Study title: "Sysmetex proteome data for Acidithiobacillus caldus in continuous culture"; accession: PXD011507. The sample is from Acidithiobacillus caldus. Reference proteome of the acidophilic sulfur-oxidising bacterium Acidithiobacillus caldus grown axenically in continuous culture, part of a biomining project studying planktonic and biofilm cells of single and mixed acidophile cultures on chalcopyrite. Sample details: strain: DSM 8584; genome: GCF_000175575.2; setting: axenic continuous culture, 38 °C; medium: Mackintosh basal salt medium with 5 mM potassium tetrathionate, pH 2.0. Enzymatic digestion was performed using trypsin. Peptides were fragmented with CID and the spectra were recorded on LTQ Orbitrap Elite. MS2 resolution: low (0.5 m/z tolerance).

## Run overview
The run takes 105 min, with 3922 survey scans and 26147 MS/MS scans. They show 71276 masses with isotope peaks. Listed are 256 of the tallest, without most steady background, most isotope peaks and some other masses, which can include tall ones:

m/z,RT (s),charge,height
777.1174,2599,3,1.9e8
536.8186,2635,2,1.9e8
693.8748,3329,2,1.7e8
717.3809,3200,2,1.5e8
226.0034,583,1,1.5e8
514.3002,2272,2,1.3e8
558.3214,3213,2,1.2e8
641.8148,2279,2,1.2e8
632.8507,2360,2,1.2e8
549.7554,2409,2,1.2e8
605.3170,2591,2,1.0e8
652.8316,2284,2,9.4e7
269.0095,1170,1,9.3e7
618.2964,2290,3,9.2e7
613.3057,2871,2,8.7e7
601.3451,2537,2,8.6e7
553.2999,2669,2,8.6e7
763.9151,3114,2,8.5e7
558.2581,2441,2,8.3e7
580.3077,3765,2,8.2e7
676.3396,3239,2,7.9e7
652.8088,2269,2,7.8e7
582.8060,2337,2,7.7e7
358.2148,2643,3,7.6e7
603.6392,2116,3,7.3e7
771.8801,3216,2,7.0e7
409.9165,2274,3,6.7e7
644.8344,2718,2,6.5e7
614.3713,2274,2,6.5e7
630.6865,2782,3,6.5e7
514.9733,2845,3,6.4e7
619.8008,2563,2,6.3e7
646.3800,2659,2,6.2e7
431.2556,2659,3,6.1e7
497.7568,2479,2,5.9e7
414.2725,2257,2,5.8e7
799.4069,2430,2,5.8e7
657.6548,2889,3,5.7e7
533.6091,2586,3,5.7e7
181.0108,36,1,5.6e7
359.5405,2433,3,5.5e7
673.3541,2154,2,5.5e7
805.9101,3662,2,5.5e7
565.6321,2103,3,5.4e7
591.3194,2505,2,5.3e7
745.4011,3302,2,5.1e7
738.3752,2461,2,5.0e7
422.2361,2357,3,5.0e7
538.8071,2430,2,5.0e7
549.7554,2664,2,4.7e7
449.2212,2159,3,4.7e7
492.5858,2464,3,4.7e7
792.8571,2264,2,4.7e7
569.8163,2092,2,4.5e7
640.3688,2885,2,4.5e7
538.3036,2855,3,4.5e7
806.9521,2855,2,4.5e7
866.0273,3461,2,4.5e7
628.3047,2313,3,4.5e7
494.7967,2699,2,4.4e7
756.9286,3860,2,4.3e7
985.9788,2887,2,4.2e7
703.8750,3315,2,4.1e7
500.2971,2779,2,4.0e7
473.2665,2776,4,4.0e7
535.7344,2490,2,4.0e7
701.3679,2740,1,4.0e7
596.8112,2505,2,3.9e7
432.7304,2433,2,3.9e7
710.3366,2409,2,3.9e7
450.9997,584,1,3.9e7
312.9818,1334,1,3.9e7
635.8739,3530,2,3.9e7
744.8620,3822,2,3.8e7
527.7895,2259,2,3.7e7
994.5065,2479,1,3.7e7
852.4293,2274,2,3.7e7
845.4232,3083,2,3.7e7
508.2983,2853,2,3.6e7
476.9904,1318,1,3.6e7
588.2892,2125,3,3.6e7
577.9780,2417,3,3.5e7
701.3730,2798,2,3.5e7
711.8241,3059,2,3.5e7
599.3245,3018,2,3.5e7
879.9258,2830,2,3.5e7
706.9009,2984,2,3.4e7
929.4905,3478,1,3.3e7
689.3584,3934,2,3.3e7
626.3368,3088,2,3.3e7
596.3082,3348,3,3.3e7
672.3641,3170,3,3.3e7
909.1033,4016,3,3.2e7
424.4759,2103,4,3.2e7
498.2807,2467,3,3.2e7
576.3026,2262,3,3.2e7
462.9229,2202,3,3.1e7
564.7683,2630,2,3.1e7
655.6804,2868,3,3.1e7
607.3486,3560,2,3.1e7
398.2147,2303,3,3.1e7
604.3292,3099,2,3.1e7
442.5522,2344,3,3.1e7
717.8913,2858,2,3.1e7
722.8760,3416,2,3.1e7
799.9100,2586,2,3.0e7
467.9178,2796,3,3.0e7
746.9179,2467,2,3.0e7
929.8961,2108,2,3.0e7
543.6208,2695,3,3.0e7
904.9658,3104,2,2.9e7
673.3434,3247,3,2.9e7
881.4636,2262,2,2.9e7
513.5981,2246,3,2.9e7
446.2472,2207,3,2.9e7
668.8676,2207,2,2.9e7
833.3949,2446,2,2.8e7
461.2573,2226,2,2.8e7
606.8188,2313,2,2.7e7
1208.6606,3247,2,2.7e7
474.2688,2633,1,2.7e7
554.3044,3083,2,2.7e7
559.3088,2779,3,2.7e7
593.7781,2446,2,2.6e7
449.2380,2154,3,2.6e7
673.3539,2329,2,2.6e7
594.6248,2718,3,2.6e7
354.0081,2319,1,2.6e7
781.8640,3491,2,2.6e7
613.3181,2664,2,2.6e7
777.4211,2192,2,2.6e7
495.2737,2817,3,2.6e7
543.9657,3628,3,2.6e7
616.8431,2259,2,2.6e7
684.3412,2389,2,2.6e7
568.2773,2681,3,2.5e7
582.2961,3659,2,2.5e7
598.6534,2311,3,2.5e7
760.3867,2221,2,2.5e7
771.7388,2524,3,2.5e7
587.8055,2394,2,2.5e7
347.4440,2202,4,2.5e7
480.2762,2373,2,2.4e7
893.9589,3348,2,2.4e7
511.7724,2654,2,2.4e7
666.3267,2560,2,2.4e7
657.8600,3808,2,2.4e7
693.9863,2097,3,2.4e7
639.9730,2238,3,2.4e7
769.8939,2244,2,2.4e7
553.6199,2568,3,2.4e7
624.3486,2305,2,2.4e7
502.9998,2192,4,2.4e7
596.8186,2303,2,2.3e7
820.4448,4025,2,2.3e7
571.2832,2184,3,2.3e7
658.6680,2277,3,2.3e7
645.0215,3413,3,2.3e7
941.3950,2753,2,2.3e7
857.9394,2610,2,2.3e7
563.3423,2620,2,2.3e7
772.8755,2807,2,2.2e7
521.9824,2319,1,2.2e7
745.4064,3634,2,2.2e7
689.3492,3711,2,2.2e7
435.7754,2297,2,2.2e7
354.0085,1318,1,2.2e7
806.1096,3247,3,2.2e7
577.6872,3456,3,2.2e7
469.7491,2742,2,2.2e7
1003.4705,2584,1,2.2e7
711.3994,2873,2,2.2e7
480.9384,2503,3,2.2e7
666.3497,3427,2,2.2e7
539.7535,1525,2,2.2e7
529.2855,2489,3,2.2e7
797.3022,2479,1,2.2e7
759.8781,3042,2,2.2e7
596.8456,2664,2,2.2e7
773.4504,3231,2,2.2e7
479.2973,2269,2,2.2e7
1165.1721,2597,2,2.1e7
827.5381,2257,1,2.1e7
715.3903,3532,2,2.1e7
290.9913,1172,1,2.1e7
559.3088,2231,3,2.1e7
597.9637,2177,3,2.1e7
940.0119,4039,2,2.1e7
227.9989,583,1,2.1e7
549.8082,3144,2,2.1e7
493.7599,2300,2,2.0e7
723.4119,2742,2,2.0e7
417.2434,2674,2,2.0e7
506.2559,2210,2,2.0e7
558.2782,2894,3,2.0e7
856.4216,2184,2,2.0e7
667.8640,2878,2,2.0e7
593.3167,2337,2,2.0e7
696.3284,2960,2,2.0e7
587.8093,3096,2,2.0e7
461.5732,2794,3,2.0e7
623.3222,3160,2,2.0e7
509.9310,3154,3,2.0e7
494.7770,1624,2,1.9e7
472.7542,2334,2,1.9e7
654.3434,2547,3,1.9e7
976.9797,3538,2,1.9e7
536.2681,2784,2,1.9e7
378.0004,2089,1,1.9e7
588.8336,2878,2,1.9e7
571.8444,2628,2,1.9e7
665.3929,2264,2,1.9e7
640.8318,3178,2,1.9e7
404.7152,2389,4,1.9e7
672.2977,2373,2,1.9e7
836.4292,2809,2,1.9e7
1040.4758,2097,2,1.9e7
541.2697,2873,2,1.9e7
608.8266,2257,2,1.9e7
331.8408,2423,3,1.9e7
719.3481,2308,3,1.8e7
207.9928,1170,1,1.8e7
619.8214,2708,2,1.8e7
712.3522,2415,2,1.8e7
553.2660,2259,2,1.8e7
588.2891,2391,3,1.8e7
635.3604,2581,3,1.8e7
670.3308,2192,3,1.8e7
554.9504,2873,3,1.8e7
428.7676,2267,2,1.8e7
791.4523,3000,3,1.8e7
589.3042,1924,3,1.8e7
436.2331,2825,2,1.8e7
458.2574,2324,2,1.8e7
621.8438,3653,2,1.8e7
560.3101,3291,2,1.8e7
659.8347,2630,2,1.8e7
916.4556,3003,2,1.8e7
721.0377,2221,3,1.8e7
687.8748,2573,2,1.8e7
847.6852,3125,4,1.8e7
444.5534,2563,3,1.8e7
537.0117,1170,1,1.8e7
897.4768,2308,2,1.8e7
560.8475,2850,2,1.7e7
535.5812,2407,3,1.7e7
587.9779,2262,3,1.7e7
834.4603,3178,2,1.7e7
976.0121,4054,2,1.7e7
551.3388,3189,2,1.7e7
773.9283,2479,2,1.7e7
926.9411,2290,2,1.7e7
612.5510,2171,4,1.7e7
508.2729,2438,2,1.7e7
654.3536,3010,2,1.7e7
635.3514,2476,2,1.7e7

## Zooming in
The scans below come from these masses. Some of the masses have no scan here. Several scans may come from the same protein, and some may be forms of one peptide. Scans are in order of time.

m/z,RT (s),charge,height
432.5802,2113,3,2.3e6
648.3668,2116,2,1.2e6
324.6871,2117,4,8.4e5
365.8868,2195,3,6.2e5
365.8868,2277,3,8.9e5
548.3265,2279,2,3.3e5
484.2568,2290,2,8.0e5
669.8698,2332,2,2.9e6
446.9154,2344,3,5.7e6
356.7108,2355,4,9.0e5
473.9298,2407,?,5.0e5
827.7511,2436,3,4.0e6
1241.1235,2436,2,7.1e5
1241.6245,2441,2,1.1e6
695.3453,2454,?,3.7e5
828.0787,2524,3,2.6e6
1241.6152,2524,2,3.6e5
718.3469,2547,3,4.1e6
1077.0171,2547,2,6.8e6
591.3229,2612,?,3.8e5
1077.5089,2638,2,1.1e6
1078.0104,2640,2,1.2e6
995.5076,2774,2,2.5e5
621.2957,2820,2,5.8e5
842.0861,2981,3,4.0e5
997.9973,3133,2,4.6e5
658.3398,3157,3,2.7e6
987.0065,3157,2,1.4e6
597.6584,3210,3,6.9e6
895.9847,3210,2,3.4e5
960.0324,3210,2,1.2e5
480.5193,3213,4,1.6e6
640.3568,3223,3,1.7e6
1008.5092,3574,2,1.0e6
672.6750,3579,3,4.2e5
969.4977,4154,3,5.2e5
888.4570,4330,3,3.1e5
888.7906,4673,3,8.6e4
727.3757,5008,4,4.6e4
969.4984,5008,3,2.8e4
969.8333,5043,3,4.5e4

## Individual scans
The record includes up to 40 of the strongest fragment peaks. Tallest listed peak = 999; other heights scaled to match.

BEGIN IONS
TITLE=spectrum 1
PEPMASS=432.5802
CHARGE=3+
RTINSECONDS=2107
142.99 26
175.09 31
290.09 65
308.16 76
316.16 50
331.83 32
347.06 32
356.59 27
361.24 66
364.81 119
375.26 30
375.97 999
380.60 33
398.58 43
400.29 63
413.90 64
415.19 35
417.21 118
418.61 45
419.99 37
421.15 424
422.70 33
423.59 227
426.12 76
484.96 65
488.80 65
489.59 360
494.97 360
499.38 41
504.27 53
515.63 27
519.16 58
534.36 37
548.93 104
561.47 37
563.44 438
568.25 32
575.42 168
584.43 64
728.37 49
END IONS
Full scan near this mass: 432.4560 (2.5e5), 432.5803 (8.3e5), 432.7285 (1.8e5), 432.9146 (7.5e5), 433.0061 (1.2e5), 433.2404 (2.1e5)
Peptide matches:
1. GIHFIPQRAEK	very high
Fragment annotation: 375.97 = y9(3+) | 563.44 = y9(2+) | 421.15 = y7(2+) | 494.97 = y8(2+) | 575.42 = b10(2+) | 364.81 = y6(2+) | 308.16 = b3 | 316.16 = y5(2+) | 728.37 = y6 | 568.25 = b5 | 347.06 = y3

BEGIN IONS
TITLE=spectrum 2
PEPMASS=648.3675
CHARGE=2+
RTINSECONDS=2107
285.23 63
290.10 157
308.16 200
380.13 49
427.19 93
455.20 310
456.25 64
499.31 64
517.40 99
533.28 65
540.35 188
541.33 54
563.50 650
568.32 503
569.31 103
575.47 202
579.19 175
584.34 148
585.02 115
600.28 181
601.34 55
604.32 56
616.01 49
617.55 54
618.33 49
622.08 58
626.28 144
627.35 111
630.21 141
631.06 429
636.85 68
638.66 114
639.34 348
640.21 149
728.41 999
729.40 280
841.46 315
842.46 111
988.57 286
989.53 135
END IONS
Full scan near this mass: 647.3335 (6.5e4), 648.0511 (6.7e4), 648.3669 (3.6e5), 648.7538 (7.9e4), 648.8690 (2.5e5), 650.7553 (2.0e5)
Same neutral mass as scan 1, at another charge and at about the same time. Shared peaks include that scan's b3, b5, b10(2+), y6 and y9(2+).
Peptide matches:
1. GIHFIPQRAEK	very high
Fragment annotation: 728.41 = y6 | 563.50 = y9(2+) | 568.32 = b5 | 639.34 = precursor-H2O(2+) | 841.46 = y7 | 455.20 = b4 | 988.57 = y8 | 729.40 = y6 isotope | 575.47 = b10(2+) | 308.16 = b3 | 540.35 = a5 | 290.10 = b3-H2O | 989.53 = y8 isotope | 842.46 = y7 isotope | 569.31 = b5 isotope | 427.19 = a4 | 456.25 = b4 isotope

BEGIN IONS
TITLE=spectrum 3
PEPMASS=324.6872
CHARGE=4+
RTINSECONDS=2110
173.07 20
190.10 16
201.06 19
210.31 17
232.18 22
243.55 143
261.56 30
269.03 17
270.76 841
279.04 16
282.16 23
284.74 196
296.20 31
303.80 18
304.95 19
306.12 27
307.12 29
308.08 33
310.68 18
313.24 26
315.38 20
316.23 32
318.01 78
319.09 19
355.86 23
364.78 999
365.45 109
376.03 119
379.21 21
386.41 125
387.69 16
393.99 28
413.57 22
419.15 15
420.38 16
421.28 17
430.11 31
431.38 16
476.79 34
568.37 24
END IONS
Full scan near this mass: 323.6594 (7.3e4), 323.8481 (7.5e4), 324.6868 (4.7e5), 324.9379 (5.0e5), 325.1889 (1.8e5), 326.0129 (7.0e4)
The same neutral mass as scan 1, in a different charge state and at about the same time. Recurring here: scan 1's b3, b5, y5(2+), y6(2+) and y9(3+).
Peptide matches:
1. GIHFIPQRAEK	very high
Fragment annotation: 364.78 = y6(2+) | 284.74 = b5(2+) | 243.55 = y6(3+) | 376.03 = y9(3+) | 308.08 = b3 | 316.23 = y5(2+) | 568.37 = b5

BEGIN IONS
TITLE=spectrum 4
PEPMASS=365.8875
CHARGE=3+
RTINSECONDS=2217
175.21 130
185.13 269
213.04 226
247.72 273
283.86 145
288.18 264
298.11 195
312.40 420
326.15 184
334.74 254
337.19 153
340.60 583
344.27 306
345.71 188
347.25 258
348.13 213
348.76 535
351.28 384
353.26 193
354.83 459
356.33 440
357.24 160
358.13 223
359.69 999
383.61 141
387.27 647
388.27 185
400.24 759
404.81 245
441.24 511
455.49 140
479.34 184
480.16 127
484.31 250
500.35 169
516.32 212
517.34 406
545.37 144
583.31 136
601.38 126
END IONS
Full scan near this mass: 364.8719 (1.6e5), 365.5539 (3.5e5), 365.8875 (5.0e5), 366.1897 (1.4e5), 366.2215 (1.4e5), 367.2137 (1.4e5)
Peptide matches:
1. KGIHFIPQR	very high
Fragment annotation: 400.24 = y3 | 348.76 = b6(2+) | 484.31 = y8(2+) | 583.31 = b5 | 175.21 = y1

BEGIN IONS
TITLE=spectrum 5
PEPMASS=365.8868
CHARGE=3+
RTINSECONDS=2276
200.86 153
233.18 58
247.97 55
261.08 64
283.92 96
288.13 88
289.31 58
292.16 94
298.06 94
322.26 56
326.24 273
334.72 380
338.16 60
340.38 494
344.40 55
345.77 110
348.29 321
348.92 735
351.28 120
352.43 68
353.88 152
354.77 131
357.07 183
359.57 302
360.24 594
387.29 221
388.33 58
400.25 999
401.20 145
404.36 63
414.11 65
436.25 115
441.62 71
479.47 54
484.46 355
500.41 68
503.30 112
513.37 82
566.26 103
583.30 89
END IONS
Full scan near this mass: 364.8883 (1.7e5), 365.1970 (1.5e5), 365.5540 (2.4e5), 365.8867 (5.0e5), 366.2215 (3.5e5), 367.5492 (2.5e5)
The same precursor as scan 4. The peaks in common include that scan's b5, b6(2+), y3 and y8(2+).
Peptide matches:
1. KGIHFIPQR	high
Fragment annotation: 400.25 = y3 | 348.92 = b6(2+) | 360.24 = precursor-H2O(3+) | 484.46 = y8(2+) | 200.86 = y3(2+) | 401.20 = y3 isotope | 436.25 = b4 | 292.16 = b5(2+) | 583.30 = b5 | 513.37 = y4

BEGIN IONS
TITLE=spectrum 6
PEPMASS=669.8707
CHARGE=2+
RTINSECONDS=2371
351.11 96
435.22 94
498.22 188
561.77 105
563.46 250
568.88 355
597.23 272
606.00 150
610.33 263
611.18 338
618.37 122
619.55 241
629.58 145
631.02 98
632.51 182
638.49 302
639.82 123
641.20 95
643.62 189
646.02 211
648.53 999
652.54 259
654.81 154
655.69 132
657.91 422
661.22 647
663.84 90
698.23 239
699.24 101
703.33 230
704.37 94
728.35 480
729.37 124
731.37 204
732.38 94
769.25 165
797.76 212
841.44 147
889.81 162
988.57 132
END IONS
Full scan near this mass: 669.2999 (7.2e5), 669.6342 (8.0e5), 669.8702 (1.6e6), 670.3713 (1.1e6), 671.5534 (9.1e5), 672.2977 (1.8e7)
Compared with scan 2, the neutral mass is about 43.01 Da heavier. Recurring here: that scan's y6, y7, y8 and y9(2+). Shifted by that mass: scan 2's b3 to 351.11, b4 to 498.22, b5 to 611.18.
Peptide matches:
1. (+43.01)-GIHFIPQRAEK	moderate
Fragment annotation: 661.22 = precursor-H2O(2+) | 728.35 = y6 | 611.18 = b5 | 563.46 = y9(2+) | 498.22 = b4 | 841.44 = y7 | 988.57 = y8 | 729.37 = y6 isotope | 351.11 = b3

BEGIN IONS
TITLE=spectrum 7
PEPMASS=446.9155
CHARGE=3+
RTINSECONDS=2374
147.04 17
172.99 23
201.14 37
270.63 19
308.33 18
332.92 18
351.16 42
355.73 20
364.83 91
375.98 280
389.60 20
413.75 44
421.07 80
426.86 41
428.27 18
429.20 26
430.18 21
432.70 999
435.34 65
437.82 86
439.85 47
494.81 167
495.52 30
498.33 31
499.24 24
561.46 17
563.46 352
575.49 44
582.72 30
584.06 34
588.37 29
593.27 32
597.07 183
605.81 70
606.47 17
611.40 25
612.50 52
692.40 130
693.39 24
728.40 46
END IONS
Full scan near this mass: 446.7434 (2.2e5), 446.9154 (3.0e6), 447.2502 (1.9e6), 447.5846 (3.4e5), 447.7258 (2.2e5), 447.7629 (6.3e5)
Relative to scan 2, the neutral mass is about 43.00 Da heavier. Recurring here: scan 2's y6 and y9(2+). Moved by the same mass, divided by the ion's charge: scan 2's b3 to 351.16, b4 to 498.33, b5 to 611.40, b10(2+) to 597.07.
Peptide matches:
1. (+43.01)-GIHFIPQRAEK	high
Fragment annotation: 563.46 = y9(2+) | 375.98 = y9(3+) | 597.07 = b10(2+) | 494.81 = y8(2+) | 364.83 = y6(2+) | 421.07 = y7(2+) | 728.40 = y6 | 351.16 = b3 | 593.27 = b5-H2O | 498.33 = b4 | 611.40 = b5

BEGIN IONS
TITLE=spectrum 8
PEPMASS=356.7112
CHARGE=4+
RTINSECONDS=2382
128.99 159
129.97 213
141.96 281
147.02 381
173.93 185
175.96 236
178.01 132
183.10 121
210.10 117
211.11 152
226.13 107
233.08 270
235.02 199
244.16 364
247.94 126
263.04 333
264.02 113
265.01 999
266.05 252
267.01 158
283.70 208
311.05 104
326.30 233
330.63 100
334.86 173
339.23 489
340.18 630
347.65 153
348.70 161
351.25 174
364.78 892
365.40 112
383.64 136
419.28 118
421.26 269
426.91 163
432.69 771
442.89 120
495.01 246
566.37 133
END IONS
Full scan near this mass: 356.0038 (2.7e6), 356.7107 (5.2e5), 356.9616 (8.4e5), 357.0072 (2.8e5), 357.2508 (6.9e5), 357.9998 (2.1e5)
Compared with scan 1, the neutral mass is about 128.10 Da heavier. Shared peaks include that scan's y6(2+), y7(2+) and y8(2+).
Peptide matches:
1. KGIHFIPQRAEK	very high
Fragment annotation: 364.78 = y6(2+) | 432.69 = y11(3+) | 147.02 = y1 | 421.26 = y7(2+) | 495.01 = y8(2+) | 348.70 = b6(2+) | 419.28 = b4-NH3

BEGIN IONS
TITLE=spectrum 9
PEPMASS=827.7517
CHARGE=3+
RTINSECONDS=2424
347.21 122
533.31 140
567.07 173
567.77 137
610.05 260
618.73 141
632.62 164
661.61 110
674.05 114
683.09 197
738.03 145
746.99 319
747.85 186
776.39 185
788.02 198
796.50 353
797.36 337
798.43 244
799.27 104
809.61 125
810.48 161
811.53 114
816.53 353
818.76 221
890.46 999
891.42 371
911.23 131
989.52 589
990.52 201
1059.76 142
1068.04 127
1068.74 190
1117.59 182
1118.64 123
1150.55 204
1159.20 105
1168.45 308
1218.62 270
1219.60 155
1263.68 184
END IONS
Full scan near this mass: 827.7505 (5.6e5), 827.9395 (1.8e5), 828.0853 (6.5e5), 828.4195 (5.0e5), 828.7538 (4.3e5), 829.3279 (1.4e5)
Peptide matches:
1. VTKVENGQMYITQVNDQGETVK	very high
Fragment annotation: 890.46 = y8 | 989.52 = y9 | 891.42 = y8 isotope | 796.50 = b14(2+) | 746.99 = b13(2+) | 1168.45 = b21(2+) | 1218.62 = y11 | 610.05 = y11(2+) | 1150.55 = b10 | 990.52 = y9 isotope | 683.09 = b12(2+) | 776.39 = y7 | 1263.68 = b11 | 1117.59 = y10 | 632.62 = b11(2+) | 1219.60 = y11 isotope | 738.03 = b13-H2O(2+) | 533.31 = y5 | 911.23 = b16(2+) | 1068.04 = b19(2+) or y19-H2O(2+) | 347.21 = y3 | 674.05 = b12-H2O(2+) | 1159.20 = b21-H2O(2+)

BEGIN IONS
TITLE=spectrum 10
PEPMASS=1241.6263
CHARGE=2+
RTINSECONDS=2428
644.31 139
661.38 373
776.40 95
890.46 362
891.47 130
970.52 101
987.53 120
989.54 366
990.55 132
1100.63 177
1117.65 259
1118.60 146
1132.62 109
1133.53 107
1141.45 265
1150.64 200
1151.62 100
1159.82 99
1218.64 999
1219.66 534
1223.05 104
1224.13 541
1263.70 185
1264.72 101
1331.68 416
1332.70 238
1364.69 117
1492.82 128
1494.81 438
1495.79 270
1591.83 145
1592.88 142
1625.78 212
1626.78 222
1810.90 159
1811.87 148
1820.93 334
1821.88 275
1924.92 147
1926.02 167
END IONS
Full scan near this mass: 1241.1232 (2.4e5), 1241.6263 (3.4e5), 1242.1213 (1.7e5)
Peptide matches:
1. VTKVENGQMYITQVNDQGETVK picked at isotope +1	very high
Fragment annotation: 1218.64 = y11 | 1219.66 = y11 isotope | 1494.81 = y13 | 1331.68 = y12 | 661.38 = y6 | 989.54 = y9 | 890.46 = y8 | 1820.93 = b16 | 1821.88 = b16 isotope | 1495.79 = y13 isotope | 1141.45 = y20(2+) | 1117.65 = y10 | 1332.70 = y12 isotope | 1626.78 = y14 isotope | 1625.78 = y14 | 1150.64 = b10 | 1263.70 = b11 | 1100.63 = y10-NH3 | 1926.02 = y17 isotope | 1810.90 = y16 | 1811.87 = y16 isotope | 1924.92 = y17 | 1118.60 = y10 isotope | 1591.83 = b14 | 1592.88 = b14 isotope | 644.31 = y6-NH3 | 990.55 = y9 isotope | 891.47 = y8 isotope | 1492.82 = b13 | 987.53 = b9 | 1364.69 = b12 | 1132.62 = b10-H2O | 1264.72 = b11 isotope | 970.52 = b9-NH3 | 1151.62 = b10 isotope | 776.40 = y7

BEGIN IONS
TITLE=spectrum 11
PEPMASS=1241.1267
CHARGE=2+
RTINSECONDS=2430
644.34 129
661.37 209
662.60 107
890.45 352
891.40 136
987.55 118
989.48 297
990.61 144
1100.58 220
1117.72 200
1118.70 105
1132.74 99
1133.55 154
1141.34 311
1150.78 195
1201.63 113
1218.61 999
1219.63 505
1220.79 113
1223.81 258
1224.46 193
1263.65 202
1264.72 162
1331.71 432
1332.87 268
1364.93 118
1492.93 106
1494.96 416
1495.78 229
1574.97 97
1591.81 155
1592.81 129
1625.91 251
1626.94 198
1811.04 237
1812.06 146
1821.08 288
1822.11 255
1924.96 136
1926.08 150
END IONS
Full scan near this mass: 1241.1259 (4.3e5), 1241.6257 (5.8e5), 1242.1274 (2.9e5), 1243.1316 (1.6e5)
The same neutral mass as scan 9, at another charge and at about the same time. Shared peaks include that scan's b11, y8, y9, y10 and y11.
Peptide matches:
1. VTKVENGQMYITQVNDQGETVK	very high
Fragment annotation: 1218.61 = y11 | 1219.63 = y11 isotope | 1331.71 = y12 | 1494.96 = y13 | 890.45 = y8 | 1141.34 = y20(2+) | 989.48 = y9 | 1332.87 = y12 isotope | 1625.91 = y14 | 1811.04 = y16 | 1495.78 = y13 isotope | 1100.58 = y10-NH3 | 661.37 = y6 | 1263.65 = b11 | 1117.72 = y10 | 1626.94 = y14 isotope | 1264.72 = b11 isotope | 1591.81 = b14 | 1133.55 = b10-NH3 | 1926.08 = y17 isotope | 1812.06 = y16 isotope | 990.61 = y9 isotope | 891.40 = y8 isotope | 1924.96 = y17 | 1592.81 = b14 isotope | 644.34 = y6-NH3 | 987.55 = b9 | 1201.63 = y11-NH3 | 1118.70 = y10 isotope

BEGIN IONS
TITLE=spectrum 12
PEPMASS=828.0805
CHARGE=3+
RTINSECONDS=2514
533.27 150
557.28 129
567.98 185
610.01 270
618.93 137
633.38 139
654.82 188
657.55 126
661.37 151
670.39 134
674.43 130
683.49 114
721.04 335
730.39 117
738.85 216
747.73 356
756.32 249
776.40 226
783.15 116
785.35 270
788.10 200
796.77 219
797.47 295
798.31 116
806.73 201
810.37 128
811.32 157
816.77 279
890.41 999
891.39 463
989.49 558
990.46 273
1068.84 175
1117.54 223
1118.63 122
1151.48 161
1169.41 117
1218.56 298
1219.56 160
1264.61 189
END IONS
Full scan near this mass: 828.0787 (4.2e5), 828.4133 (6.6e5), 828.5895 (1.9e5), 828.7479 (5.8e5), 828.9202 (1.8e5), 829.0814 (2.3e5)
Compared with scan 11, this peptide measures about 0.98 Da heavier. Shared peaks include that scan's y6, y8, y9, y10 and y11.
Peptide matches:
1. VTKVEN(+0.98)GQMYITQVNDQGETVK	moderate
2. VTKVENGQ(+0.98)MYITQVNDQGETVK	very low
Fragment annotation, taking the likeliest candidate: 890.41 = y8 | 989.49 = y9 | 891.39 = y8 isotope | 747.73 = y13(2+) or b13(2+) | 1218.56 = y11 | 990.46 = y9 isotope | 610.01 = y11(2+) | 776.40 = y7 | 1117.54 = y10 | 796.77 = b14(2+) | 788.10 = b14-H2O(2+) | 1264.61 = b11 | 1151.48 = b10 | 1219.56 = y11 isotope | 661.37 = y6 | 533.27 = y5 | 674.43 = b12-H2O(2+) | 557.28 = b5 | 1118.63 = y10 isotope | 683.49 = b12(2+)

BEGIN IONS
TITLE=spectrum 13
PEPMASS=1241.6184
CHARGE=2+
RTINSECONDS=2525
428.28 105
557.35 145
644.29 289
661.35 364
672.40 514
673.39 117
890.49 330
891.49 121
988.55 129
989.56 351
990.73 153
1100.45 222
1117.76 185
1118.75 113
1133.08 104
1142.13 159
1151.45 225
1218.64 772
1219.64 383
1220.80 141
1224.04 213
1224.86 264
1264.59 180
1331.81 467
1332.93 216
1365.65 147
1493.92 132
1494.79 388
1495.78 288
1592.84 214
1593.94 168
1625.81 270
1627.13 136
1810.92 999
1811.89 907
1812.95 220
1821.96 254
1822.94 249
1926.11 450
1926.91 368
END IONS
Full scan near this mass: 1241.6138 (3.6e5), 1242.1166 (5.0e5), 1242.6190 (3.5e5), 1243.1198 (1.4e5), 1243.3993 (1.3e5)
Against scan 11, this peptide measures about 0.98 Da heavier. Recurring here: scan 11's y8, y9, y10, y11, y12, y13, y14 and y16.
Peptide matches:
1. VTKVEN(+0.98)GQMYITQVNDQGETVK	high
Fragment annotation: 1810.92 = y16 | 1811.89 = y16 isotope | 1218.64 = y11 | 672.40 = b6 | 1331.81 = y12 | 1926.11 = y17 | 1494.79 = y13 | 1219.64 = y11 isotope | 1926.91 = y17 isotope | 661.35 = y6 | 989.56 = y9 | 890.49 = y8 | 644.29 = y6-NH3 or a6 | 1495.78 = y13 isotope | 1625.81 = y14 | 1821.96 = b16 | 1822.94 = b16 isotope | 1151.45 = b10 | 1332.93 = y12 isotope | 1592.84 = b14 | 1117.76 = y10 | 1264.59 = b11 | 1593.94 = b14 isotope | 990.73 = y9 isotope | 1365.65 = b12 | 557.35 = b5 | 1493.92 = b13 | 988.55 = b9 | 891.49 = y8 isotope | 673.39 = b6 isotope | 1118.75 = y10 isotope | 428.28 = b4

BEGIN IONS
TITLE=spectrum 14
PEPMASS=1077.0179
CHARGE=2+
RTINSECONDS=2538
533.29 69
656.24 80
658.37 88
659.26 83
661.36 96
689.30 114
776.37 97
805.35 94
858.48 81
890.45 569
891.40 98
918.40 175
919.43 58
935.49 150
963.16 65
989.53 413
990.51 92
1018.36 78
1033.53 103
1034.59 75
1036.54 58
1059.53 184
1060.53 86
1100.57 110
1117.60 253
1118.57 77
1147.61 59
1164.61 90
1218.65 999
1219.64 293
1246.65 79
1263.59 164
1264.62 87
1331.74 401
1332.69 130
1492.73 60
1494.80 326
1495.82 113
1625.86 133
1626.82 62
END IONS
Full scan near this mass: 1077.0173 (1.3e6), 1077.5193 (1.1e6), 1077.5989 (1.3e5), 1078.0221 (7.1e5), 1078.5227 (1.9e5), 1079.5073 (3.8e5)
Relative to scan 9, the neutral mass is about 328.21 Da lighter. The peaks in common include that scan's y5, y7, y8, y9, y10 and y11. Shifted by that mass: scan 9's b11 to 935.49 (b8 here).
Peptide matches:
1. VENGQMYITQVNDQGETVK	very high
Fragment annotation: 1218.65 = y11 | 890.45 = y8 | 989.53 = y9 | 1331.74 = y12 | 1494.80 = y13 | 1219.64 = y11 isotope | 1117.60 = y10 | 918.40 = b8-NH3 | 1263.59 = b11 | 935.49 = b8 | 1625.86 = y14 | 1332.69 = y12 isotope | 1495.82 = y13 isotope | 1100.57 = y10-NH3 | 891.40 = y8 isotope | 776.37 = y7 | 661.36 = y6 | 805.35 = b7-NH3 | 990.51 = y9 isotope | 1164.61 = b10 | 1264.62 = b11 isotope | 1246.65 = b11-NH3 | 1118.57 = y10 isotope | 533.29 = y5 | 963.16 = y17(2+) | 1626.82 = y14 isotope | 1492.73 = b13 | 1147.61 = b10-NH3 | 919.43 = b8-NH3 isotope | 1036.54 = b9

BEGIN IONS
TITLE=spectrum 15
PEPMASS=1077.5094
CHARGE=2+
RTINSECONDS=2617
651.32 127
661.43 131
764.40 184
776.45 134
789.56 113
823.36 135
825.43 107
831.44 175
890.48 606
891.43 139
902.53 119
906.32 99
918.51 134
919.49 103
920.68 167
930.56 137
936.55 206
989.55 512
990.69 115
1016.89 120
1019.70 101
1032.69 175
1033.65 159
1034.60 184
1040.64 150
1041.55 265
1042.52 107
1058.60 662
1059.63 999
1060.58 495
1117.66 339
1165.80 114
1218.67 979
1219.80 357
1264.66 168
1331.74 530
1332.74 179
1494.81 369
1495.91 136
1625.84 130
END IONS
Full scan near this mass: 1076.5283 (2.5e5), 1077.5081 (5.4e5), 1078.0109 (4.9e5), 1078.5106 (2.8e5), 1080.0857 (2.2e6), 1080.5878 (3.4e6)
Relative to scan 14, the neutral mass is about 0.98 Da heavier. Recurring here: that scan's y7, y8, y9, y10, y11, y12, y13 and y14.
Peptide matches:
1. VEN(+0.98)GQMYITQVNDQGETVK	moderate
2. VENGQ(+0.98)MYITQVNDQGETVK	very low
Fragment annotation, taking the likeliest candidate: 1218.67 = y11 | 890.48 = y8 | 1331.74 = y12 | 989.55 = y9 | 1494.81 = y13 | 1219.80 = y11 isotope | 1117.66 = y10 | 936.55 = b8 | 1332.74 = y12 isotope | 1264.66 = b11 | 891.43 = y8 isotope | 1495.91 = y13 isotope | 823.36 = b7 | 776.45 = y7 | 918.51 = b8-H2O | 661.43 = y6 | 1625.84 = y14 | 990.69 = y9 isotope | 906.32 = y16(2+)

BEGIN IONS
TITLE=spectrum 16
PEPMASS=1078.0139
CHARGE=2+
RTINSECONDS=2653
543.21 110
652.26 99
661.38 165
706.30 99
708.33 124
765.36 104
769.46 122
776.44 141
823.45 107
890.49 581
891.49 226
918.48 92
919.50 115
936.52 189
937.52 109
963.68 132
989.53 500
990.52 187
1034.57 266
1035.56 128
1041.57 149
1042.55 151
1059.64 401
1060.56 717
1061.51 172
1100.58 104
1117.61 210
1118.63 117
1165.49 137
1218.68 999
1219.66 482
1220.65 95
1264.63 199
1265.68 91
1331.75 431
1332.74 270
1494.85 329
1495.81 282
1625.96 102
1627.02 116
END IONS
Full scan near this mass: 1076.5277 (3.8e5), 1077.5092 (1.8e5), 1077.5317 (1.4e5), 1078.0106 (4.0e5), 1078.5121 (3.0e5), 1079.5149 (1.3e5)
Peptide matches:
1. VENGEM(+15.99)FITQVN(+0.98)DKGETVK	moderate
2. VENGEM(+15.99)FITQVNDKGETVK picked at isotope +1	very low
3. VENGEM(+15.99)FITQ(+0.98)VNDKGETVK	very low
4. VEN(+0.98)GEM(+15.99)FITQVNDKGETVK	very low
Fragment annotation, taking the likeliest candidate: 1219.66 = y11 | 1494.85 = b13 | 1495.81 = b13 isotope | 1332.74 = y12 | 891.49 = y8 | 1264.63 = b11 | 936.52 = b8 | 990.52 = y9 | 661.38 = y6 | 776.44 = y7 | 1165.49 = b10 | 1118.63 = y10 | 919.50 = b8-NH3 | 937.52 = b8 isotope | 823.45 = b7 | 1100.58 = y10-H2O | 1220.65 = y11 isotope | 918.48 = b8-H2O | 1265.68 = b11 isotope

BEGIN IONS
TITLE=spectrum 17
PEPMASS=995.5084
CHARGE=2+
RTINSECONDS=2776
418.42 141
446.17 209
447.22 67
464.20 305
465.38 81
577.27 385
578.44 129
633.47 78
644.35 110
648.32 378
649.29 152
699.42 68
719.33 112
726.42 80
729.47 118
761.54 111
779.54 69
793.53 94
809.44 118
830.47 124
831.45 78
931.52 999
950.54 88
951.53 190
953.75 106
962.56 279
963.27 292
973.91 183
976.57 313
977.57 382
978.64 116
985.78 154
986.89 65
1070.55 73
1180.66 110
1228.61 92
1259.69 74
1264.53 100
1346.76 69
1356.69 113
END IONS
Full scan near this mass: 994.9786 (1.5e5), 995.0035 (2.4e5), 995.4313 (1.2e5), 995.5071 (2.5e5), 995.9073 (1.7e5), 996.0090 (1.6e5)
Peptide matches:
1. AHVVILGAGTGGM(+15.99)PAAYEMK picked at isotope +1	moderate
Fragment annotation: 577.27 = y11-H2O(2+) | 976.57 = b11 | 809.44 = y7 | 1356.69 = y14 | 761.54 = b8 | 1180.66 = b13 | 1228.61 = y12 | 950.54 = y19-H2O(2+) | 726.42 = y15-H2O(2+) | 633.47 = b6 | 1259.69 = b14-H2O | 1070.55 = y10

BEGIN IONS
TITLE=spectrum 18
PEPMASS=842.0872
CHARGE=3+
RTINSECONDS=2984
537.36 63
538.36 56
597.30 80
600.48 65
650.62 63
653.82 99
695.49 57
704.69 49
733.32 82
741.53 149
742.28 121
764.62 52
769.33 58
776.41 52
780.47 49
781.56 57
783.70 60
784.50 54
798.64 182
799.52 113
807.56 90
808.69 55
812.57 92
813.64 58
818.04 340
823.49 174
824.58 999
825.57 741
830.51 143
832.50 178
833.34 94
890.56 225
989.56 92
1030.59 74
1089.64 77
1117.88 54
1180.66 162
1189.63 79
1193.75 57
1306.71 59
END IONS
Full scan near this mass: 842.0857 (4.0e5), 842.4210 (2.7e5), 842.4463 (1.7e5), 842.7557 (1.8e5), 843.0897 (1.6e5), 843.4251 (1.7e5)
Against scan 11, this peptide measures about 43.00 Da heavier. Shared peaks include that scan's y8 and y9. Shifted by that mass: that scan's b9 to 1030.59, b11 to 1306.71.
Peptide matches:
1. (+43.01)-VTKVENGQMYITQVNDQGETVK	moderate
Fragment annotation: 818.04 = b14(2+) | 890.56 = y8 | 1180.66 = b21-H2O(2+) | 653.82 = b11(2+) | 989.56 = y9 | 597.30 = b10(2+) | 1189.63 = b21(2+) | 1089.64 = b19(2+) | 1030.59 = b9 | 600.48 = b5 | 1306.71 = b11 | 695.49 = b12-H2O(2+) | 1193.75 = b10 | 776.41 = y7 | 704.69 = b12(2+)

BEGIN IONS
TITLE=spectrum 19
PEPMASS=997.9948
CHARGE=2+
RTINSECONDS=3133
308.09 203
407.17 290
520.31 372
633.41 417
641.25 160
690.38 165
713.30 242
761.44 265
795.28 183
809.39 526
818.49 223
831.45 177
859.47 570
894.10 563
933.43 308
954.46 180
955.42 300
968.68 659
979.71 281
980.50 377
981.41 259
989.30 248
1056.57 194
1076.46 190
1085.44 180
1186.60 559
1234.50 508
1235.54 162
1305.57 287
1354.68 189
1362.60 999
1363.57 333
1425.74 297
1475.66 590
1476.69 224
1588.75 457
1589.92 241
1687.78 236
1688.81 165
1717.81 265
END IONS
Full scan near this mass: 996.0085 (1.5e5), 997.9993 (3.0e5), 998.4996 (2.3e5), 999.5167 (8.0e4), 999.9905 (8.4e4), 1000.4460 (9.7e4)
Peptide matches: not identified

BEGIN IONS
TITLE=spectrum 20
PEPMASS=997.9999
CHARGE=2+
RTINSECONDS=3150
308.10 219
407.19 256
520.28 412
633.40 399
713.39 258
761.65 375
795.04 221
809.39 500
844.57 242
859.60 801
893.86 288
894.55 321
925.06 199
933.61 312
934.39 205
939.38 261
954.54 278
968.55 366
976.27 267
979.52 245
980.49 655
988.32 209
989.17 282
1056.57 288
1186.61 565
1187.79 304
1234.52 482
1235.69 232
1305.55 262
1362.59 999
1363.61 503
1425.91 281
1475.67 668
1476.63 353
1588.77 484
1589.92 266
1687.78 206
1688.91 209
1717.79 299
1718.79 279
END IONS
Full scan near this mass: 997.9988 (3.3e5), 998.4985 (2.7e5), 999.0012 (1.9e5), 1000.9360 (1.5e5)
Peptide matches: unknown

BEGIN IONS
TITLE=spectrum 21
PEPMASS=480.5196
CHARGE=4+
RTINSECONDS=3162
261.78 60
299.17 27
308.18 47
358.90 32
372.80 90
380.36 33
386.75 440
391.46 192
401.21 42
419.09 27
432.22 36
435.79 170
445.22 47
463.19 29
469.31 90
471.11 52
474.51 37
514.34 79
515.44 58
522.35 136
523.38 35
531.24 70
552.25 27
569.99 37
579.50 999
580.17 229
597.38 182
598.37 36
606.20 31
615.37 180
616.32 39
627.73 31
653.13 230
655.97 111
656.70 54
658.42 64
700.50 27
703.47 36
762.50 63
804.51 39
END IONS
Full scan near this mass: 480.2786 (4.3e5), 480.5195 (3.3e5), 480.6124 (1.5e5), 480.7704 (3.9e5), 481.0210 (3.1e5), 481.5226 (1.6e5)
Peptide matches:
1. REDITFPIRPYVERK	very high
Fragment annotation: 579.50 = y9(2+) | 386.75 = y9(3+) | 653.13 = y10(2+) | 597.38 = b5-H2O | 615.37 = b5 | 435.79 = y10(3+) | 469.31 = y11(3+) | 372.80 = b6-H2O(2+) | 762.50 = b6 | 308.18 = b5(2+) | 401.21 = b3 | 616.32 = b5 isotope | 474.51 = y7(2+) | 432.22 = y3 | 703.47 = y11(2+)

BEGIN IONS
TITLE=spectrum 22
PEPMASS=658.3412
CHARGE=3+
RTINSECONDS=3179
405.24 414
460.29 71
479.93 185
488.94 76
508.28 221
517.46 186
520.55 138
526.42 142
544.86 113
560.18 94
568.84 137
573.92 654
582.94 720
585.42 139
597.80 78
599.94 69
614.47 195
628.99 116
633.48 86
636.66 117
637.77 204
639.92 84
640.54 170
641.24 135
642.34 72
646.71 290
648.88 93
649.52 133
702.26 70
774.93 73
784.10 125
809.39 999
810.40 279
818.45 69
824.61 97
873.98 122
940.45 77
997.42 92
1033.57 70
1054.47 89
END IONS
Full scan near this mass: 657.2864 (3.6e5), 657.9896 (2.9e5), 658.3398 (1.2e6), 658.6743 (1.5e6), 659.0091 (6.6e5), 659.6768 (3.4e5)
Peptide matches:
1. AHVVILGAGTGGMPAAYEMK	very high
Fragment annotation: 809.39 = y7 | 582.94 = b13(2+) | 573.92 = b13-H2O(2+) | 405.24 = y7(2+) | 810.40 = y7 isotope | 508.28 = b12-H2O(2+) | 517.46 = b12(2+) | 479.93 = b11-H2O(2+) | 641.24 = y5 | 784.10 = y16(2+) or b17(2+) | 824.61 = y17-H2O(2+) | 997.42 = y9 | 1054.47 = y10 | 633.48 = b6 | 597.80 = y12-H2O(2+) | 940.45 = y8 | 488.94 = b11(2+) | 460.29 = b10(2+) | 702.26 = b16(2+) | 1033.57 = b12 | 818.45 = b9

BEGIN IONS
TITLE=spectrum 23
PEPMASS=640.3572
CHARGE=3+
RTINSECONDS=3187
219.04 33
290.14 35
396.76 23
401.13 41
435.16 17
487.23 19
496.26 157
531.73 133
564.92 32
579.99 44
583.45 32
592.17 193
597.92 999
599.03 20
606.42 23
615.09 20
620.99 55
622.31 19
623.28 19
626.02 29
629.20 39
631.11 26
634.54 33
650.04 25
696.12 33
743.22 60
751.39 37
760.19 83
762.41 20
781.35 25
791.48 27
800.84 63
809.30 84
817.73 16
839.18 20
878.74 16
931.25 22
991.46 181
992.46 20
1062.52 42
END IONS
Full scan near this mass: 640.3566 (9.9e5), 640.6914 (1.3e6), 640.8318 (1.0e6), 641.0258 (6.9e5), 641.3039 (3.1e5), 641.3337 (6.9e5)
Peptide matches:
1. REDITFPIRPYVERK	very high
Fragment annotation: 496.26 = b4-H2O | 809.30 = b13(2+) | 760.19 = y12(2+) | 401.13 = b3 | 634.54 = precursor-H2O(3+) | 564.92 = b9(2+) | 791.48 = y6 | 762.41 = b6

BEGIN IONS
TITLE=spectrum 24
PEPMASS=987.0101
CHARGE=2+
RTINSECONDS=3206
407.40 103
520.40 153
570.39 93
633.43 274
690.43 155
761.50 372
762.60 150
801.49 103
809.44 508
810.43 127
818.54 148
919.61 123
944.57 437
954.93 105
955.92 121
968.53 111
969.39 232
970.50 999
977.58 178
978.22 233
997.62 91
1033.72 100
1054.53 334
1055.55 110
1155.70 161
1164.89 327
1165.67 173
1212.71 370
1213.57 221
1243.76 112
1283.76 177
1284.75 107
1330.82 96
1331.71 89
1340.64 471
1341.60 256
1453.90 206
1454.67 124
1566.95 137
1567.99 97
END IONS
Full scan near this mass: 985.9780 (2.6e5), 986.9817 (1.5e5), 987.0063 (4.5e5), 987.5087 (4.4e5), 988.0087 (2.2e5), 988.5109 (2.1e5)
Same neutral mass as scan 22, at another charge and at about the same time. Shared peaks include that scan's b6, b9, b12, y7, y9 and y10.
Peptide matches:
1. AHVVILGAGTGGMPAAYEMK	very high
Fragment annotation: 809.44 = y7 | 1340.64 = y14 | 761.50 = b8 | 1212.71 = y12 | 1054.53 = y10 | 1164.89 = b13 | 633.43 = b6 | 1341.60 = y14 isotope | 978.22 = precursor-H2O(2+) | 1213.57 = y12 isotope | 1453.90 = y15 | 1283.76 = y13 | 1155.70 = y11 | 690.43 = b7 | 520.40 = b5 | 762.60 = b8 isotope | 818.54 = b9 | 1566.95 = b17 or y16 | 810.43 = y7 isotope | 919.61 = b10 | 1243.76 = b14-H2O | 1055.55 = y10 isotope | 1284.75 = y13 isotope | 407.40 = b4 or y3 | 1033.72 = b12 | 570.39 = y4 | 997.62 = y9

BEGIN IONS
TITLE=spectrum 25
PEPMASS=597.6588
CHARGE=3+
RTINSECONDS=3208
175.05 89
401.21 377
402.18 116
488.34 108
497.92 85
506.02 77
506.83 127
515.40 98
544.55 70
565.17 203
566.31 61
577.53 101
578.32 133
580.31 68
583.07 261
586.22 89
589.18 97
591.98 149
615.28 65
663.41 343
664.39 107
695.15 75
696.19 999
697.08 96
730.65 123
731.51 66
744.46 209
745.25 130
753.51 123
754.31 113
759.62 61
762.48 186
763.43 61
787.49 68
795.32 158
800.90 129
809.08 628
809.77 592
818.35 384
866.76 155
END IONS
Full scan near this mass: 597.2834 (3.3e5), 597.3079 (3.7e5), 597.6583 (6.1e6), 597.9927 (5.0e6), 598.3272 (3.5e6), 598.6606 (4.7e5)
Relative to scan 21, the neutral mass is about 128.09 Da lighter. The peaks in common include that scan's b3, b5 and b6. Moved by the same mass, divided by the ion's charge: that scan's y9(2+) to 515.40 (y8(2+) here), y10(2+) to 589.18 (y9(2+) here).
Peptide matches:
1. REDITFPIRPYVER	very high
Fragment annotation: 696.19 = y11(2+) | 809.08 = b13(2+) | 818.35 = y13(2+) | 401.21 = b3 | 663.41 = y5 | 565.17 = b9(2+) | 762.48 = b6 | 591.98 = precursor-H2O(3+) | 753.51 = y12(2+) | 402.18 = b3 isotope | 664.39 = y5 isotope | 515.40 = y8(2+) | 589.18 = y9(2+) | 175.05 = y1 | 695.15 = b11(2+) | 615.28 = b5 | 763.43 = b6 isotope

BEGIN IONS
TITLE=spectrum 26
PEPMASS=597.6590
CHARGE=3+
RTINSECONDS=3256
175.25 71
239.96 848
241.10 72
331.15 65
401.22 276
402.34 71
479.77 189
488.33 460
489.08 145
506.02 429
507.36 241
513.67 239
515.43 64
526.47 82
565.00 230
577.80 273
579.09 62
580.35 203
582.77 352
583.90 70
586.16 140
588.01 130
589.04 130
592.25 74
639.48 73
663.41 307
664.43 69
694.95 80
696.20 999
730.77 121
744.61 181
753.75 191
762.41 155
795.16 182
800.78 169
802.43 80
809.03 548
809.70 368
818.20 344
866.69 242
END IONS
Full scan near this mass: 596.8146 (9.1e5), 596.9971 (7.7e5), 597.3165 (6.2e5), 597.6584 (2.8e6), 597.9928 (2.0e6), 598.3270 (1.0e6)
Same precursor as scan 25. The peaks in common include scan 25's b11(2+), b13(2+), y1, y5, y8(2+), y11(2+), y12(2+) and y13(2+).
Peptide matches:
1. REDITFPIRPYVER	very high
Fragment annotation: 696.20 = y11(2+) | 809.03 = b13(2+) | 818.20 = y13(2+) | 663.41 = y5 | 401.22 = b3 | 565.00 = b9(2+) | 753.75 = y12(2+) | 744.61 = b12(2+) or y12-H2O(2+) | 762.41 = b6 | 802.43 = y6-NH3 | 694.95 = b11(2+) | 639.48 = y10(2+) | 402.34 = b3 isotope | 175.25 = y1 | 664.43 = y5 isotope | 515.43 = y8(2+)

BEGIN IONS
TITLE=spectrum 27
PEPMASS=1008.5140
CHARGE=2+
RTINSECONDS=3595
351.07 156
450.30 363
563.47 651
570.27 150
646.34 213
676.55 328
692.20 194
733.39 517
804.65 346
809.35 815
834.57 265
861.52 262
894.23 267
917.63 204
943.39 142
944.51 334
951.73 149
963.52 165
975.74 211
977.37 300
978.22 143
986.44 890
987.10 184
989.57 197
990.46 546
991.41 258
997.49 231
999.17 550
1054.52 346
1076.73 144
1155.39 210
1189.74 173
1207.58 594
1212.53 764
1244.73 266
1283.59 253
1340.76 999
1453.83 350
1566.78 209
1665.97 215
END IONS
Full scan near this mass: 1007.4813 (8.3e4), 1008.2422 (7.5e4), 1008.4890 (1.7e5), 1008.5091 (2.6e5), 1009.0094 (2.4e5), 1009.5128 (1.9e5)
Compared with scan 24, this peptide measures about 43.01 Da heavier. The peaks in common include that scan's y7, y9, y10, y11, y12, y13, y14 and y15. Shifted by that mass: scan 24's b5 to 563.47, b6 to 676.55, b7 to 733.39, b8 to 804.65, b9 to 861.52.
Peptide matches:
1. (+43.01)-AHVVILGAGTGGMPAAYEMK	high
Fragment annotation: 1340.76 = y14 | 809.35 = y7 | 1212.53 = y12 | 563.47 = b5 | 1207.58 = b13 | 999.17 = precursor-H2O(2+) | 733.39 = b7 | 450.30 = b4 | 1453.83 = y15 | 804.65 = b8 | 1054.52 = y10 | 944.51 = b10-H2O | 676.55 = b6 | 861.52 = b9 | 1283.59 = y13 | 997.49 = y9 | 1665.97 = y17 | 1155.39 = y11 | 1566.78 = y16 | 1189.74 = b13-H2O | 351.07 = b3 | 570.27 = y4 | 951.73 = y19(2+) | 1076.73 = b12

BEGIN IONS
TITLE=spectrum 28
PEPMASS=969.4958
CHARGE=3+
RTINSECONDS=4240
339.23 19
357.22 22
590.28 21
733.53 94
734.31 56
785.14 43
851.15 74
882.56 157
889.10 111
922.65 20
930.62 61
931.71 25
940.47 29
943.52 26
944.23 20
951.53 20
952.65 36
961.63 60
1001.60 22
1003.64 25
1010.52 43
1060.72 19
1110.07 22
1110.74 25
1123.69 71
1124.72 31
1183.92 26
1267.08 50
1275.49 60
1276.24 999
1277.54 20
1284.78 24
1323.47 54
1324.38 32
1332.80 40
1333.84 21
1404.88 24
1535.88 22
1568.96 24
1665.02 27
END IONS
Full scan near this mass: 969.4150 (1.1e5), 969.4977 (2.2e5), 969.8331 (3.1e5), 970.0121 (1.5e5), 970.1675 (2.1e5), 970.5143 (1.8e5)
Peptide matches:
1. DKIPSFSFVTSEPYIGHLGIQGVGDSR	high
Fragment annotation: 882.56 = b25(3+) or y25-H2O(3+) | 1275.49 = y24(2+) | 785.14 = y15(2+) | 1183.92 = y22(2+) | 943.52 = y18(2+) | 1003.64 = b9-H2O | 1568.96 = y15 | 357.22 = b3 | 1110.07 = y21(2+) | 1001.60 = y10 | 590.28 = y6 | 922.65 = b8 | 339.23 = b3-H2O

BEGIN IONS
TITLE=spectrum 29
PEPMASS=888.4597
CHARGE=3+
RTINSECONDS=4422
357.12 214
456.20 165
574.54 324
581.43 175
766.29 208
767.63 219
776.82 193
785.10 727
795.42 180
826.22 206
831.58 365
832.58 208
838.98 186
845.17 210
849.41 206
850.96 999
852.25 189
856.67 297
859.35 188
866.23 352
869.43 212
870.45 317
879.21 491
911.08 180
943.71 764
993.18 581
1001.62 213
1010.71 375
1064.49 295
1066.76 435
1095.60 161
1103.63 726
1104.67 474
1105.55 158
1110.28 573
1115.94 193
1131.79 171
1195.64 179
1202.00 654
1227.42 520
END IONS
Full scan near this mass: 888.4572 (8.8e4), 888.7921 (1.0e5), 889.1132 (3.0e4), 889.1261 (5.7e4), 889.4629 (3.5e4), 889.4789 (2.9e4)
Against scan 28, this peptide measures about 243.11 Da lighter. Recurring here: scan 28's y10, y15(2+), y18(2+) and y21(2+).
Peptide matches:
1. IPSFSFVTSEPYIGHLGIQGVGDSR	very high
Fragment annotation: 850.96 = y24(3+) | 943.71 = y18(2+) | 785.10 = y15(2+) | 1202.00 = b23(2+) | 993.18 = y19(2+) | 1110.28 = y21(2+) | 1227.42 = y23(2+) | 1066.76 = y20(2+) | 831.58 = y8 | 1001.62 = y10 | 832.58 = y8 isotope | 849.41 = y16(2+) | 1115.94 = b21(2+) | 1195.64 = y12 | 1095.60 = b10

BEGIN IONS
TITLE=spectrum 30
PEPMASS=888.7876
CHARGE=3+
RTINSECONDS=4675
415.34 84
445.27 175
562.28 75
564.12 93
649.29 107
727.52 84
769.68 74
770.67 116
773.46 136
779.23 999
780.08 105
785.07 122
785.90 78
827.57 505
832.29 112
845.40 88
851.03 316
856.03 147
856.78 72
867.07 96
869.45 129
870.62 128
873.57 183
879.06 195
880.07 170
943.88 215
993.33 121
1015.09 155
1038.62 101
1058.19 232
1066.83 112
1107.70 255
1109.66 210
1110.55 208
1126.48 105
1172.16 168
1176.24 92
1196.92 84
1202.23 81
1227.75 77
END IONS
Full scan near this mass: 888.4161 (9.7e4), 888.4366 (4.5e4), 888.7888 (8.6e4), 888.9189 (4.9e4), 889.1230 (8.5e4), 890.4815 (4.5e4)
Against scan 29, this peptide measures about 0.98 Da heavier. Recurring here: that scan's b23(2+), y18(2+), y19(2+), y23(2+) and y24(3+).
Peptide matches:
1. IPSFSFVTSEPYIGHLGIQ(+0.98)GVGDSR	moderate
Fragment annotation: 851.03 = y24(3+) | 943.88 = y18(2+) | 445.27 = b4 or y9(2+) | 993.33 = y19(2+) | 1066.83 = b20(2+) or y20(2+) | 832.29 = y8 | 1202.23 = b23(2+) | 1227.75 = y23(2+)

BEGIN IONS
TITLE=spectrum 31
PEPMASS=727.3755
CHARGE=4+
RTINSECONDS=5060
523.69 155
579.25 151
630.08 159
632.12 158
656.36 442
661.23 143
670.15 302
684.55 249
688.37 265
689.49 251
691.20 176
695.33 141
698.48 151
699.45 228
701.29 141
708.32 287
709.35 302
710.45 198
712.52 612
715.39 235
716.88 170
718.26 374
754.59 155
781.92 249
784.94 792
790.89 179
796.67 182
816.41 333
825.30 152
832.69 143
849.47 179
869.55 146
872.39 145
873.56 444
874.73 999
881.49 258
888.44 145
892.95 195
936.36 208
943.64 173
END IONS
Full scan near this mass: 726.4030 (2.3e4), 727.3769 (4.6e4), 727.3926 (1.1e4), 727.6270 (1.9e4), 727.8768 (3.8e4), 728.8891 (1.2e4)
Against scan 29, this peptide measures about 243.12 Da heavier. The peaks in common include scan 29's y15(2+), y16(2+) and y18(2+).
Peptide matches:
1. DKIPSFSFVTSEPYIGHLGIQGVGDSR	high
Fragment annotation: 784.94 = y15(2+) | 718.26 = y7 | 670.15 = b12(2+) | 688.37 = b6 | 892.95 = y17(2+) | 849.47 = y16(2+) | 943.64 = y18(2+) | 888.44 = y9 | 701.29 = y7-NH3

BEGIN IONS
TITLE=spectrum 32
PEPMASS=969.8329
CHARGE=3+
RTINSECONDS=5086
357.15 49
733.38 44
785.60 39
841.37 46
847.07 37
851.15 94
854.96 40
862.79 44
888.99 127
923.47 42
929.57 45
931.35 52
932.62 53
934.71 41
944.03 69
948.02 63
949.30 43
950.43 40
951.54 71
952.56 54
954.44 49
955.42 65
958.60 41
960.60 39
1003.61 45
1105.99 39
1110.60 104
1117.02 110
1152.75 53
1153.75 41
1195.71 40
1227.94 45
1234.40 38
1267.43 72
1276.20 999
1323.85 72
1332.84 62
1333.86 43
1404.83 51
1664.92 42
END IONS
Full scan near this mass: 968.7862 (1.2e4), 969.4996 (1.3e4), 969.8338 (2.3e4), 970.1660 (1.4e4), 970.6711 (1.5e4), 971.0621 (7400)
Compared with scan 29, this peptide measures about 244.12 Da heavier. The peaks in common include scan 29's y15(2+), y18(2+), y21(2+) and y24(3+).
Peptide matches:
1. DKIPSFSFVTSEPYIGHLGIQ(+0.98)GVGDSR	moderate
Fragment annotation: 1276.20 = y24(2+) | 888.99 = y25(3+) | 1110.60 = y21(2+) | 851.15 = y24(3+) | 944.03 = y18(2+) | 1332.84 = y25(2+) | 357.15 = b3 | 1003.61 = b9-H2O | 1227.94 = y23(2+) | 785.60 = y15(2+)

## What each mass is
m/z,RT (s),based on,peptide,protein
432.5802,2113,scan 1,GIHFIPQRAEK,Sulfide-quinone reductase (A0A1E7YUC4)
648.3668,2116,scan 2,GIHFIPQRAEK,Sulfide-quinone reductase (A0A1E7YUC4)
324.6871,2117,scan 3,GIHFIPQRAEK,Sulfide-quinone reductase (A0A1E7YUC4)
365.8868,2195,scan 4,KGIHFIPQR,Sulfide-quinone reductase (A0A1E7YUC4)
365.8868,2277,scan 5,KGIHFIPQR,Sulfide-quinone reductase (A0A1E7YUC4)
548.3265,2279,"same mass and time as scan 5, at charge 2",KGIHFIPQR,Sulfide-quinone reductase (A0A1E7YUC4)
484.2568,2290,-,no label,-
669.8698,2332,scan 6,(+43.01)-GIHFIPQRAEK (uncertain),"Sulfide-quinone reductase (A0A1E7YUC4), if the peptide is right"
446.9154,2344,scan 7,(+43.01)-GIHFIPQRAEK,Sulfide-quinone reductase (A0A1E7YUC4)
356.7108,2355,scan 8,KGIHFIPQRAEK,Sulfide-quinone reductase (A0A1E7YUC4)
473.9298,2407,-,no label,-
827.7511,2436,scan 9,VTKVENGQMYITQVNDQGETVK,Sulfide-quinone reductase (A0A1E7YUC4)
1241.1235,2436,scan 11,VTKVENGQMYITQVNDQGETVK,Sulfide-quinone reductase (A0A1E7YUC4)
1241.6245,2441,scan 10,VTKVENGQMYITQVNDQGETVK picked at isotope +1,Sulfide-quinone reductase (A0A1E7YUC4)
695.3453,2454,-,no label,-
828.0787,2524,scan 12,VTKVEN(+0.98)GQMYITQVNDQGETVK (site uncertain),Sulfide-quinone reductase (A0A1E7YUC4)
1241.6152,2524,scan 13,VTKVEN(+0.98)GQMYITQVNDQGETVK,Sulfide-quinone reductase (A0A1E7YUC4)
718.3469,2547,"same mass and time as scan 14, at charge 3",VENGQMYITQVNDQGETVK,Sulfide-quinone reductase (A0A1E7YUC4)
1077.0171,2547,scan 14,VENGQMYITQVNDQGETVK,Sulfide-quinone reductase (A0A1E7YUC4)
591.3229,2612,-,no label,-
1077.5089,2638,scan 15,VEN(+0.98)GQMYITQVNDQGETVK (site uncertain),Sulfide-quinone reductase (A0A1E7YUC4)
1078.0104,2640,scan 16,VENGEM(+15.99)FITQVN(+0.98)DKGETVK (modification uncertain),a variant or close relative of Sulfide-quinone reductase (A0A1E7YUC4)
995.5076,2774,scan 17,AHVVILGAGTGGM(+15.99)PAAYEMK picked at isotope +1 (uncertain),"Sulfide-quinone reductase (A0A1E7YUC4), if the peptide is right"
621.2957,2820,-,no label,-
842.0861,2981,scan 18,(+43.01)-VTKVENGQMYITQVNDQGETVK (uncertain),"Sulfide-quinone reductase (A0A1E7YUC4), if the peptide is right"
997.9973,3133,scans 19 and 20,no label,-
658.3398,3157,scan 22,AHVVILGAGTGGMPAAYEMK,Sulfide-quinone reductase (A0A1E7YUC4)
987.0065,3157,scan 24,AHVVILGAGTGGMPAAYEMK,Sulfide-quinone reductase (A0A1E7YUC4)
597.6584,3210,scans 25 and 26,REDITFPIRPYVER,Sulfide-quinone reductase (A0A1E7YUC4)
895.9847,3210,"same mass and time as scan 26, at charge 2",REDITFPIRPYVER,Sulfide-quinone reductase (A0A1E7YUC4)
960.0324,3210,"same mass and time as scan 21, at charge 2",REDITFPIRPYVERK,Sulfide-quinone reductase (A0A1E7YUC4)
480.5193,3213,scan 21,REDITFPIRPYVERK,Sulfide-quinone reductase (A0A1E7YUC4)
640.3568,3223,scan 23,REDITFPIRPYVERK,Sulfide-quinone reductase (A0A1E7YUC4)
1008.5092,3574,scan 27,(+43.01)-AHVVILGAGTGGMPAAYEMK,Sulfide-quinone reductase (A0A1E7YUC4)
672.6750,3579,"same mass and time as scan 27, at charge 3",(+43.01)-AHVVILGAGTGGMPAAYEMK,Sulfide-quinone reductase (A0A1E7YUC4)
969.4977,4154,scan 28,DKIPSFSFVTSEPYIGHLGIQGVGDSR,Sulfide-quinone reductase (A0A1E7YUC4)
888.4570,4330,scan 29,IPSFSFVTSEPYIGHLGIQGVGDSR,Sulfide-quinone reductase (A0A1E7YUC4)
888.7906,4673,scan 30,IPSFSFVTSEPYIGHLGIQ(+0.98)GVGDSR (uncertain),"Sulfide-quinone reductase (A0A1E7YUC4), if the peptide is right"
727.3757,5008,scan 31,DKIPSFSFVTSEPYIGHLGIQGVGDSR,Sulfide-quinone reductase (A0A1E7YUC4)
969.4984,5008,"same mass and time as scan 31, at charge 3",DKIPSFSFVTSEPYIGHLGIQGVGDSR,Sulfide-quinone reductase (A0A1E7YUC4)
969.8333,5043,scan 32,DKIPSFSFVTSEPYIGHLGIQ(+0.98)GVGDSR (uncertain),"Sulfide-quinone reductase (A0A1E7YUC4), if the peptide is right"

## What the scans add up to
- Scans 1, 2, 3, 4, 5, 7, 8, 9, 10, 11, 12, 13, 14, 15, 16, 21, 22, 23, 24, 25, 26, 27, 28, 29 and 31: 11 peptides of Sulfide-quinone reductase (BAE27_14210, A0A1E7YUC4) or of its close relatives. Scans 6, 17, 18, 30 and 32 may belong here too.